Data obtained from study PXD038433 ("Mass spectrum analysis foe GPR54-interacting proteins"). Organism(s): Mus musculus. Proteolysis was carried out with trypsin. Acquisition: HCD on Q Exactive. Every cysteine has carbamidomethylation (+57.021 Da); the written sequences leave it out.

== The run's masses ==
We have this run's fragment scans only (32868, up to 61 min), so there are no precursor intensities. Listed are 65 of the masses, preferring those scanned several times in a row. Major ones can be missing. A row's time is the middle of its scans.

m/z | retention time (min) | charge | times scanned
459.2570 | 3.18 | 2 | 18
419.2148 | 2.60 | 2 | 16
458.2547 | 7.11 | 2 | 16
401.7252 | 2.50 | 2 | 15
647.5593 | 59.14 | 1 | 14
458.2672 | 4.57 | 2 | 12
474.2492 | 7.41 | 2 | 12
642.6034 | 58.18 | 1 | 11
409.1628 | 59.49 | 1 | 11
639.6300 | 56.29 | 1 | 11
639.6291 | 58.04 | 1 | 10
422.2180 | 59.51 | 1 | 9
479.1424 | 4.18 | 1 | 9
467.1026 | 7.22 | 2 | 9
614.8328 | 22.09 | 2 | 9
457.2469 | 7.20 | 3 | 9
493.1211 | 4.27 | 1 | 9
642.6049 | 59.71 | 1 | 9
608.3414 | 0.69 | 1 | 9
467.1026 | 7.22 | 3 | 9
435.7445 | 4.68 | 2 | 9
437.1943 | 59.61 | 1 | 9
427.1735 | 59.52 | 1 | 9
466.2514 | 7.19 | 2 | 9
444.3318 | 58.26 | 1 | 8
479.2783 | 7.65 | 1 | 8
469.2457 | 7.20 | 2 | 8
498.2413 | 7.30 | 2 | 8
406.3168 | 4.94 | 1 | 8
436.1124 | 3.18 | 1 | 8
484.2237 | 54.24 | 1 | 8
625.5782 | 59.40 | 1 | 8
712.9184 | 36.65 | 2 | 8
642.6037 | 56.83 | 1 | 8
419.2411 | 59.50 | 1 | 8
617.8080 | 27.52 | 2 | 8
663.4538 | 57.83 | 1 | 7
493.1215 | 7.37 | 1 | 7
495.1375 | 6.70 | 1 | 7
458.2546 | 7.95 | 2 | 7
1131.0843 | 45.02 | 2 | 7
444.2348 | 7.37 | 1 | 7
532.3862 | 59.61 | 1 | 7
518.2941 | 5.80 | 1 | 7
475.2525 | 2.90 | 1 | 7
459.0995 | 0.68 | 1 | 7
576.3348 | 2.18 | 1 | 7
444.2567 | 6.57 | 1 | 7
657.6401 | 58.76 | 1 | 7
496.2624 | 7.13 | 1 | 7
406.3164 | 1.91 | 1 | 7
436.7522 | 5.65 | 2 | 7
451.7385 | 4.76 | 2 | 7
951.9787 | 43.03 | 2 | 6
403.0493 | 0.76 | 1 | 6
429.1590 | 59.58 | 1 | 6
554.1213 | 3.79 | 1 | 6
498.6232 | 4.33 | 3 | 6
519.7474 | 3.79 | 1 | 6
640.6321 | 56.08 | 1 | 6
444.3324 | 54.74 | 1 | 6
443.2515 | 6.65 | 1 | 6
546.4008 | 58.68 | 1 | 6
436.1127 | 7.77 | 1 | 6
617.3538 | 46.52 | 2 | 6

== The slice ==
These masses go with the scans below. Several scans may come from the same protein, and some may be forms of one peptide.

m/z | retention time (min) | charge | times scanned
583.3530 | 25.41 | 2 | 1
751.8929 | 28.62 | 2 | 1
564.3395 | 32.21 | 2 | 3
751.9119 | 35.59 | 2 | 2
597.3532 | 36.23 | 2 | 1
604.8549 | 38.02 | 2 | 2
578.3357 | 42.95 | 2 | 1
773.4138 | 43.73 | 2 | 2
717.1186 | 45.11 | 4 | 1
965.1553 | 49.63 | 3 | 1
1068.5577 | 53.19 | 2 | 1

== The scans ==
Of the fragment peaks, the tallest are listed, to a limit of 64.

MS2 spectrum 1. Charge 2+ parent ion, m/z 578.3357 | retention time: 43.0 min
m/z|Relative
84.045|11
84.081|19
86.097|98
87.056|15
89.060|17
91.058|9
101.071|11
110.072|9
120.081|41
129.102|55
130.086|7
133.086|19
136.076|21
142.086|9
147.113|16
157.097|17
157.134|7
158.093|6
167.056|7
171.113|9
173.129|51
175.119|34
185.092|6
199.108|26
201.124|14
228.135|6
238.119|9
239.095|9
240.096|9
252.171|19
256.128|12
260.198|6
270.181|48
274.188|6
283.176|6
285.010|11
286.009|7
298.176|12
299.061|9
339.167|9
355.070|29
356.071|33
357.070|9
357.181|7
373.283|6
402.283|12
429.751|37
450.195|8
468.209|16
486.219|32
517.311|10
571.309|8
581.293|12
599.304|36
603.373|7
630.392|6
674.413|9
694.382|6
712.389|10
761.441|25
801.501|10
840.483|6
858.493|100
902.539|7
Candidate: (fo)-IGVPSATEIIK [0.85]; or anything else [0.15]
Interpreted peaks:
imm E-H2O	84.045
imm K-NH3	84.081
imm L/I	86.097
y1-H2O+	129.102
y1-NH3+	130.086
b1+	142.086
y1+	147.113
a2+	171.113
b2+	199.108
PSA-H2O internal	238.119
PSA internal	256.128
y2+	260.198
a3+	270.181
b3+	298.176
y3+	373.283
y8++	429.751
PSATE internal	486.219
PSATEI internal	599.304
y5+	603.373
y6+	674.413
y7+	761.441
y8-H2O+	840.483
y8+	858.493

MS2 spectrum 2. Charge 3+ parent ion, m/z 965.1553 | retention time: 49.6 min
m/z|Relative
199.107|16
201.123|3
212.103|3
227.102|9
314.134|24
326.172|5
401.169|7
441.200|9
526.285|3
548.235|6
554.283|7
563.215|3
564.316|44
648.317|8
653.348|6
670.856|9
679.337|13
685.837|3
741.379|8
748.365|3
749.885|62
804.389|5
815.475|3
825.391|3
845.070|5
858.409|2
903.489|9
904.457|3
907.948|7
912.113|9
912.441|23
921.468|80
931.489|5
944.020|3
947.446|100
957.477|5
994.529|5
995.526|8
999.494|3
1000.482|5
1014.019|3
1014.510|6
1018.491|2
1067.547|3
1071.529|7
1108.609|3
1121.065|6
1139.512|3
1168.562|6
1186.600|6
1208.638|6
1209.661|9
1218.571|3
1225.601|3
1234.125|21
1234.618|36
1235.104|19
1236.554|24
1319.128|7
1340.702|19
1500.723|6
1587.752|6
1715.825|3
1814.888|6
Candidate: (fo)-GLDIPEVDLVVQSCPPKDVESYIHR [0.65]; or anything else [0.35]
Interpreted peaks:
b2+	199.107
b3+	314.134
DIP internal	326.172
PEVD internal	441.200
PEVDL internal	554.283
PEVDLV internal	653.348
y11++	670.856
y6+	804.389
y14++	858.409
y15++	907.948
y16++	957.477
y8-H2O+	1000.482
y17++	1014.019
y8+	1018.491
y18++	1071.529
y19++	1121.065
y21-NH3++	1225.601
y21++	1234.125
y21++ 13C	1234.618
b22++	1235.104
y11+	1340.702
y12+	1500.723
y13+	1587.752
y14+	1715.825
y15+	1814.888

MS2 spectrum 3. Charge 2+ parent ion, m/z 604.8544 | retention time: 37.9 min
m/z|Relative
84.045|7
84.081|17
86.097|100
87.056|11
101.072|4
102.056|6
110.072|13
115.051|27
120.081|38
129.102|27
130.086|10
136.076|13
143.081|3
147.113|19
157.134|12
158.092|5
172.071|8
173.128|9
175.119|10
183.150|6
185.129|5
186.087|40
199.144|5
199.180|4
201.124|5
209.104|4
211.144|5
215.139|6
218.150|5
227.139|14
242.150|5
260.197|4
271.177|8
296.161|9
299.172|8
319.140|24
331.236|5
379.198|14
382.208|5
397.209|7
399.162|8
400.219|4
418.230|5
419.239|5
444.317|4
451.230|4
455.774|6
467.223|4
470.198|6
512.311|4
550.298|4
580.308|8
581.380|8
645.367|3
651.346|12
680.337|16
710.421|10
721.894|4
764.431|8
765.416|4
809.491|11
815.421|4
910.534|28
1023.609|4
Candidate: (carb)-AAITVEHLAIK [0.80]; or anything else [0.20]
Interpreted peaks:
imm E-H2O	84.045
imm K-NH3	84.081
imm L/I	86.097
a1+	87.056
imm E	102.056
imm H	110.072
b1+	115.051
y1-H2O+	129.102
y1-NH3+	130.086
y1+	147.113
AI-CO internal	157.134
a2+	158.092
TV-CO internal	173.128
AI internal	185.129
b2+	186.087
TV internal	201.124
IT internal	215.139
y2+	260.197
a3+	271.177
b3+	299.172
y3+	331.236
b4-H2O+	382.208
b4+	400.219
y4+	444.317
EHLA internal	451.230
y8++	455.774
TVEH internal	467.223
y9++	512.311
y5+	581.380
y6+	710.421
y7+	809.491
y8+	910.534
y9+	1023.609

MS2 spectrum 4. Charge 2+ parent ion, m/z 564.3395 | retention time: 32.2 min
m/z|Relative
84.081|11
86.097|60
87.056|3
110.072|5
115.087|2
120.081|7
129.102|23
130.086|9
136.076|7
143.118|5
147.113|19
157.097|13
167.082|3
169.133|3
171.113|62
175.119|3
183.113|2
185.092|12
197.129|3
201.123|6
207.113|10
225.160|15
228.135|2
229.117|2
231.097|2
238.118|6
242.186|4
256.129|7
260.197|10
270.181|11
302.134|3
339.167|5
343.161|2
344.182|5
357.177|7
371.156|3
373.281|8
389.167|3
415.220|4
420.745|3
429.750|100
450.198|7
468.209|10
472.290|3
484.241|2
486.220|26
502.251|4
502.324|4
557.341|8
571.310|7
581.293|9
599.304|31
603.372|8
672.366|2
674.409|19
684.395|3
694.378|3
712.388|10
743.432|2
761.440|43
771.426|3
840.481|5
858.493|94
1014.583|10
Against scan 1, the neutral mass is about 27.99 Da lighter. The peaks in common include that scan's y1+, y2+, y3+, y5+, y6+, y7+, y8+ and y8++. Shifted by that mass: scan 1's b2+ to 171.113, b3+ to 270.181.
Candidate: IGVPSATEIIK [0.99]
Interpreted peaks:
imm K-NH3	84.081
imm L/I	86.097
y1-H2O+	129.102
y1-NH3+	130.086
a2+	143.118
y1+	147.113
GV internal	157.097
PS-H2O internal	167.082
VP-CO internal	169.133
b2+	171.113
PS internal	185.092
VP internal	197.129
TE internal	231.097
PSA-H2O internal	238.118
a3+	242.186
PSA internal	256.129
y2+	260.197
b3+	270.181
ATE internal	302.134
TEI internal	344.182
PSAT internal	357.177
y3+	373.281
SATE internal	389.167
ATEI internal	415.220
y8-H2O++	420.745
y8++	429.750
PSATE internal	486.220
y4+	502.324
PSATEI internal	599.304
y5+	603.372
y6+	674.409
y7-H2O+	743.432
y7+	761.440
y8-H2O+	840.481
y8+	858.493
y10+	1014.583

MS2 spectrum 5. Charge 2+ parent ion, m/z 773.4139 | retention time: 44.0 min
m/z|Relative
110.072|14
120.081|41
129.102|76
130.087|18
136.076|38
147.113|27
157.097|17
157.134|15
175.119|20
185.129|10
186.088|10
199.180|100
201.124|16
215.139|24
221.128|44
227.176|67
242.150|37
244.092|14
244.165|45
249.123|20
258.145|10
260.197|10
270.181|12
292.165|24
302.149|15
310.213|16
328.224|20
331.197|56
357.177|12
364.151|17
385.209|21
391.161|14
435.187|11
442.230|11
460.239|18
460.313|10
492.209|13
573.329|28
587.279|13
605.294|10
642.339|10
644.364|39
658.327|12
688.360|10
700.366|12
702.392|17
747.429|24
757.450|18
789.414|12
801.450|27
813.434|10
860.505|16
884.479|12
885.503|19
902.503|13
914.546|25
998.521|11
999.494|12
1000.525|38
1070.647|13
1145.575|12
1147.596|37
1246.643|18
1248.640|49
Candidate: (carb)-NGNFGVLVATNVAAR [0.35]; or anything else [0.65]
Interpreted peaks:
imm F	120.081
y1+	175.119
y7+	702.392
y8+	801.450
y9+	914.546
b10-H2O+	998.521
b10-NH3+	999.494
y11+	1070.647

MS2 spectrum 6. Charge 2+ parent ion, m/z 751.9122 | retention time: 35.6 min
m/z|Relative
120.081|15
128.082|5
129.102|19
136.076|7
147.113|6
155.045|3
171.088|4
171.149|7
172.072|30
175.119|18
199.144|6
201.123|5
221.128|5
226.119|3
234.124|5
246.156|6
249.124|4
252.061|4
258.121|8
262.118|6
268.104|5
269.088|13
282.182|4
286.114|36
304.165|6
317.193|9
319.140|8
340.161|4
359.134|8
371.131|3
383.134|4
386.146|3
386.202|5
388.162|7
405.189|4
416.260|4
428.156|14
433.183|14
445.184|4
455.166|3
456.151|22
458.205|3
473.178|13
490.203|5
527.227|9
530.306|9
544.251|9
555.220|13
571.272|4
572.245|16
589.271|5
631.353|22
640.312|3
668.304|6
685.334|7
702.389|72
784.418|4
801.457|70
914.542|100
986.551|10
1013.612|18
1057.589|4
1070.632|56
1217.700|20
Candidate: NGNFGVLVATNVAAR [0.99]
Interpreted peaks:
imm F	120.081
b2-NH3+	155.045
b2+	172.072
y1+	175.119
NF-CO internal	234.124
y2+	246.156
a3+	258.121
NF internal	262.118
b3-H2O+	268.104
b3-NH3+	269.088
b3+	286.114
FGV internal	304.165
y3+	317.193
GNF internal	319.140
VATN internal	386.202
a4+	405.189
y4+	416.260
b4+	433.183
b5-NH3+	473.178
b5+	490.203
y5+	530.306
b6-NH3+	572.245
b6+	589.271
y6+	631.353
b7-NH3+	685.334
y7+	702.389
y8+	801.457
y9+	914.542
y10+	1013.612
y11+	1070.632
y12+	1217.700

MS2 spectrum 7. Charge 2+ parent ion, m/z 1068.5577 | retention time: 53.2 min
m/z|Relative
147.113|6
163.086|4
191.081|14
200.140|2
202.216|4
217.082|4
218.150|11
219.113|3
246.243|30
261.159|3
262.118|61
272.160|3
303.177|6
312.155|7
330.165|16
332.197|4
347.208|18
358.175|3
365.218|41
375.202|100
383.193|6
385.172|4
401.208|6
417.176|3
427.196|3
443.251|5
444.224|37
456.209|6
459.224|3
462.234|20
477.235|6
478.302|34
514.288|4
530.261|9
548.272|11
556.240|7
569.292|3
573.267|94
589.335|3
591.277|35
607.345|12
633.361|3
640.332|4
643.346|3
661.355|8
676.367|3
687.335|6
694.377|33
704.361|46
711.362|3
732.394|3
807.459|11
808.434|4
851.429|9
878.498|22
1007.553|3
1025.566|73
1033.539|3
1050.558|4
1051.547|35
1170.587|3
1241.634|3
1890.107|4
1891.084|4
Candidate: not identified

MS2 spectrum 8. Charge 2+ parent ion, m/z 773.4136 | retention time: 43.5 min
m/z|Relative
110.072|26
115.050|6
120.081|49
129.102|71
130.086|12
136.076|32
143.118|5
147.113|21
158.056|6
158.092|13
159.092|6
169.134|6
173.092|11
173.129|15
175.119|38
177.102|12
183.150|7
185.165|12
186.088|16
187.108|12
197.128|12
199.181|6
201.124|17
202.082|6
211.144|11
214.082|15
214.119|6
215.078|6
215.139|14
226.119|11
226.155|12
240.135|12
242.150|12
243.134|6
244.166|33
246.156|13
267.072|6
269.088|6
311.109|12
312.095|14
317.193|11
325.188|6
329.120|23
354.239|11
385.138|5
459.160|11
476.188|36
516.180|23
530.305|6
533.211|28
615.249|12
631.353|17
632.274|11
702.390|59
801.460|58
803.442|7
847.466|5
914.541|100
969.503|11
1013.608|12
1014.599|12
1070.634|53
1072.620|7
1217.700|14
Relative to scan 6, this peptide measures about 43.00 Da heavier. Shared peaks include that scan's y5+, y6+, y7+, y8+, y9+, y10+, y11+ and y12+. Shifted by that mass: that scan's b2+ to 215.078, b3+ to 329.120, b4+ to 476.188, b5+ to 533.211, b6+ to 632.274.
Candidate: (carb)-NGNFGVLVATNVAAR [0.60]; or anything else [0.40]
Interpreted peaks:
imm F	120.081
b1+	158.056
y1-NH3+	158.092
AT internal	173.092
y1+	175.119
NV internal	214.119
b2+	215.078
VAA internal	242.150
y2+	246.156
b3-H2O+	311.109
b3-NH3+	312.095
y3+	317.193
b3+	329.120
b4-NH3+	459.160
b4+	476.188
b5-NH3+	516.180
y5+	530.305
b5+	533.211
b6-NH3+	615.249
y6+	631.353
b6+	632.274
y7+	702.390
y8+	801.460
y9+	914.541
y10+	1013.608
y11+	1070.634
y12+	1217.700

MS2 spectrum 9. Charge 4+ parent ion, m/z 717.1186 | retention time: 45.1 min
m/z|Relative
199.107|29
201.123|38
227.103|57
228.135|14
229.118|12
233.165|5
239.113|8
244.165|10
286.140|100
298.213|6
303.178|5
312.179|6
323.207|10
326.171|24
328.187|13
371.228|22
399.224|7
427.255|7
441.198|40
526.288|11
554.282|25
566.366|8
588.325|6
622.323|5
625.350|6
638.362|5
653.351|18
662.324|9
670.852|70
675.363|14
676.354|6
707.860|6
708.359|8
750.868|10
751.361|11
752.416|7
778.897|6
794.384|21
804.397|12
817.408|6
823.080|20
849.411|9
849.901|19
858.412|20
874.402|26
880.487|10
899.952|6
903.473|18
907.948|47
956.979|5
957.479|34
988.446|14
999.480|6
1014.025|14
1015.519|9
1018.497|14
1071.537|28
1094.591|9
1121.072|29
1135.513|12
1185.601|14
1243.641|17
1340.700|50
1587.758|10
Candidate: GLDIPEVDLVVQSCPPKDVESYIHR [0.99]
Interpreted peaks:
PE-CO internal	199.107
LD-CO internal	201.123
PE internal	227.103
VQ internal	228.135
LD internal	229.118
b3+	286.140
y2+	312.179
PPK internal	323.207
DIP internal	326.171
VDL internal	328.187
a4+	371.228
b4+	399.224
VDLV internal	427.255
PEVD internal	441.198
PEVDL internal	554.282
y4+	588.325
y10++	622.323
PEVDLV internal	653.351
y11++	670.852
y5+	675.363
y17+++	676.354
y12++	750.868
y13++	794.384
y6+	804.397
y21+++	823.080
y14-H2O++	849.411
y14-NH3++	849.901
y14++	858.412
y7+	903.473
y15++	907.948
y16++	957.479
y17++	1014.025
y8+	1018.497
y18++	1071.537
y19++	1121.072
y20++	1185.601
y10+	1243.641
y11+	1340.700
y13+	1587.758

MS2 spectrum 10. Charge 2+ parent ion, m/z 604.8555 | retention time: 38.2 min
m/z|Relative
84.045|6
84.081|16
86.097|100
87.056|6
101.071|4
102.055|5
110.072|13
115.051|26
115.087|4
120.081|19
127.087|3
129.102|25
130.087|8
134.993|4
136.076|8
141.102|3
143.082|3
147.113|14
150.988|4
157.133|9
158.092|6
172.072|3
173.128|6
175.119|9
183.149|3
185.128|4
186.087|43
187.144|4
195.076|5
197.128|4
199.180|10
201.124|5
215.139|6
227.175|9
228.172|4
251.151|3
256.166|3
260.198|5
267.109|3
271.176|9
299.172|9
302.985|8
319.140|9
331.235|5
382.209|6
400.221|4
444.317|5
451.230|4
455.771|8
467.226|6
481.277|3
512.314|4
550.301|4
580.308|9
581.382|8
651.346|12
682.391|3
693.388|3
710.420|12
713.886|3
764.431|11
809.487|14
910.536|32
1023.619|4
Candidate: (carb)-AAITVEHLAIK [0.85]; or anything else [0.15]
Interpreted peaks:
imm E-H2O	84.045
imm K-NH3	84.081
imm L/I	86.097
a1+	87.056
imm E	102.055
imm H	110.072
b1+	115.051
y1-H2O+	129.102
y1-NH3+	130.087
y1+	147.113
AI-CO internal	157.133
a2+	158.092
TV-CO internal	173.128
AI internal	185.128
b2+	186.087
IT-CO internal	187.144
IT-H2O internal	197.128
TV internal	201.124
IT internal	215.139
HL internal	251.151
y2+	260.198
EH internal	267.109
a3+	271.176
b3+	299.172
y3+	331.235
b4-H2O+	382.209
b4+	400.221
y4+	444.317
EHLA internal	451.230
y8++	455.771
TVEH internal	467.226
b5-H2O+	481.277
y9++	512.314
y5+	581.382
y6-NH3+	693.388
y6+	710.420
y7+	809.487
y8+	910.536
y9+	1023.619

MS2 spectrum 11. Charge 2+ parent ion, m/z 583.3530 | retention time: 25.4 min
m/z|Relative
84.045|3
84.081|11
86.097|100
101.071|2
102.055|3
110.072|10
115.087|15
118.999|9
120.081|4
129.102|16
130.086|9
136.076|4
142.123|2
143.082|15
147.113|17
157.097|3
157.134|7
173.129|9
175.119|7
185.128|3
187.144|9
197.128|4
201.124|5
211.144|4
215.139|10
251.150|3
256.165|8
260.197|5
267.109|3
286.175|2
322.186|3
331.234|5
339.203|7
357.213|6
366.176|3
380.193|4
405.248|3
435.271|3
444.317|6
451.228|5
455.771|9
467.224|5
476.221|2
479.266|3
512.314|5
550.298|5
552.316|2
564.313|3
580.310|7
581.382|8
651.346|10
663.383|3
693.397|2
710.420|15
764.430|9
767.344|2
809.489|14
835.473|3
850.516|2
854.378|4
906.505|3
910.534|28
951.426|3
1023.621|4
Compared with scan 10, the neutral mass is about 43.01 Da lighter. Shared peaks include that scan's y4+, y5+, y6+, y7+, y8+, y8++, y9+ and y9++. Moved by the same mass: that scan's b2+ to 143.082, b3+ to 256.165, b4+ to 357.213.
Candidate: AAITVEHLAIK [0.99]
Interpreted peaks:
imm E-H2O	84.045
imm K-NH3	84.081
imm L/I	86.097
imm E	102.055
imm H	110.072
a2+	115.087
y1-H2O+	129.102
y1-NH3+	130.086
b2+	143.082
y1+	147.113
AI-CO internal	157.134
TV-CO internal	173.129
AI internal	185.128
IT-CO internal	187.144
IT-H2O internal	197.128
TV internal	201.124
IT internal	215.139
HL internal	251.150
b3+	256.165
y2+	260.197
EH internal	267.109
AIT internal	286.175
HLA internal	322.186
y3+	331.234
b4-H2O+	339.203
b4+	357.213
VEH internal	366.176
EHL internal	380.193
y7++	405.248
HLAI internal	435.271
y4+	444.317
EHLA internal	451.228
y8++	455.771
TVEH internal	467.224
y9++	512.314
y5+	581.382
y6-NH3+	693.397
y6+	710.420
y7+	809.489
b8+	835.473
b9+	906.505
y8+	910.534
y9+	1023.621

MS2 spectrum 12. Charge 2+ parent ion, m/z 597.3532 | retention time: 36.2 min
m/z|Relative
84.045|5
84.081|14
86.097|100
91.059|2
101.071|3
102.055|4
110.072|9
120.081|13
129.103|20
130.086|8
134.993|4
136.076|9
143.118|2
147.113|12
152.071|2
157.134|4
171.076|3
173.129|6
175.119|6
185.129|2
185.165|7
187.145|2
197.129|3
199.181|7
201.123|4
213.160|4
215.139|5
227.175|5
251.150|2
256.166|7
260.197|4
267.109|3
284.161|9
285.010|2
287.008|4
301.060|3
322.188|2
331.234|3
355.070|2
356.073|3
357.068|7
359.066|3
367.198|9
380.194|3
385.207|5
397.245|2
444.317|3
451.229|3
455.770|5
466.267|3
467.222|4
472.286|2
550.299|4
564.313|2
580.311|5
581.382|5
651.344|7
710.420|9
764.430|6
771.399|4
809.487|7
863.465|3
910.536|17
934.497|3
Compared with scan 11, this peptide measures about 28.00 Da heavier. The peaks in common include scan 11's y2+, y3+, y4+, y5+, y6+, y7+, y8+ and y8++. Shifted by that mass: scan 11's b2+ to 171.076, b3+ to 284.161, b4+ to 385.207, b8+ to 863.465, b9+ to 934.497.
Candidate: (fo)-AAITVEHLAIK [0.85]; or anything else [0.15]
Interpreted peaks:
imm E-H2O	84.045
imm K-NH3	84.081
imm L/I	86.097
imm E	102.055
imm H	110.072
y1-H2O+	129.103
y1-NH3+	130.086
y1+	147.113
AI-CO internal	157.134
b2+	171.076
TV-CO internal	173.129
AI internal	185.129
IT-CO internal	187.145
IT-H2O internal	197.129
TV internal	201.123
IT internal	215.139
HL internal	251.150
a3+	256.166
y2+	260.197
EH internal	267.109
b3+	284.161
HLA internal	322.188
y3+	331.234
b4-H2O+	367.198
EHL internal	380.194
b4+	385.207
y4+	444.317
EHLA internal	451.229
y8++	455.770
b5-H2O+	466.267
TVEH internal	467.222
y5+	581.382
y6+	710.420
y7+	809.487
b8+	863.465
y8+	910.536
b9+	934.497

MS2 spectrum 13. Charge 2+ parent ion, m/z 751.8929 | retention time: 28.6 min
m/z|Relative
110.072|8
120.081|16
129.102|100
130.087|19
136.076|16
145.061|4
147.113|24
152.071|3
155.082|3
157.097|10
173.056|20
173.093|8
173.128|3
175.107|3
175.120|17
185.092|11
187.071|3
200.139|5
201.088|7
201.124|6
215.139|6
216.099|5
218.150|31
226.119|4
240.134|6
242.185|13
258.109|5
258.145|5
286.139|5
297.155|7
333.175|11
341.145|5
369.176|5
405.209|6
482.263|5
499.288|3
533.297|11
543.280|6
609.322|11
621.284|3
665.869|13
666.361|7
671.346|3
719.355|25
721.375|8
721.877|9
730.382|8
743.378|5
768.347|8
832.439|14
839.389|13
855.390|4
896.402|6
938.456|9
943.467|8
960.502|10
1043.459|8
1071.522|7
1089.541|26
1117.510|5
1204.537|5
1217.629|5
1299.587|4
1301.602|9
Candidate: (carb)-ELKEQLGESIDAK [0.90]
Interpreted peaks:
y1-H2O+	129.102
y1-NH3+	130.087
a1+	145.061
y1+	147.113
b1+	173.056
GE internal	187.071
y2-H2O+	200.139
y2-NH3+	201.124
y2+	218.150
LK internal	242.185
EQ internal	258.109
a2+	258.145
b2+	286.139
y3+	333.175
LKEQ internal	499.288
y5+	533.297
b4+	543.280
y11++	609.322
y12++	665.869
b5+	671.346
y7+	719.355
p-NH3++	743.378
y8+	832.439
y9-NH3+	943.467
y9+	960.502
y10-H2O+	1071.522
y10+	1089.541
y11+	1217.629

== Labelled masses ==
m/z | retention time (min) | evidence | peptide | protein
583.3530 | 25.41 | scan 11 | AAITVEHLAIK | Ddx21
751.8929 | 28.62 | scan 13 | (carb)-ELKEQLGESIDAK | Ddx21
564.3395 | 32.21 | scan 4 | IGVPSATEIIK | Ddx21
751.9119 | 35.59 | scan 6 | NGNFGVLVATNVAAR | Ddx21
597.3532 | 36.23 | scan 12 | (fo)-AAITVEHLAIK | Ddx21
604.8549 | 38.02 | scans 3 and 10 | (carb)-AAITVEHLAIK | Ddx21
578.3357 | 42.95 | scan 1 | (fo)-IGVPSATEIIK | Ddx21
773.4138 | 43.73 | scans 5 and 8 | (carb)-NGNFGVLVATNVAAR (uncertain) | Ddx21, if the peptide is right
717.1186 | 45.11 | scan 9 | GLDIPEVDLVVQSCPPKDVESYIHR | Ddx21
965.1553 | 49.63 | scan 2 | (fo)-GLDIPEVDLVVQSCPPKDVESYIHR (uncertain) | Ddx21, if the peptide is right
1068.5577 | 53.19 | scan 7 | unknown | -

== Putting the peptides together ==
- Scans 1, 4, 6, 9, 10, 11, 12 and 13: 5 peptides of Nucleolar RNA helicase 2 (Ddx21, Q9JIK5). These scans cover residues 479-489, 557-596, 635-645 and 728-740 of its 851 residues. Scans 2, 3, 5 and 8 may belong here too.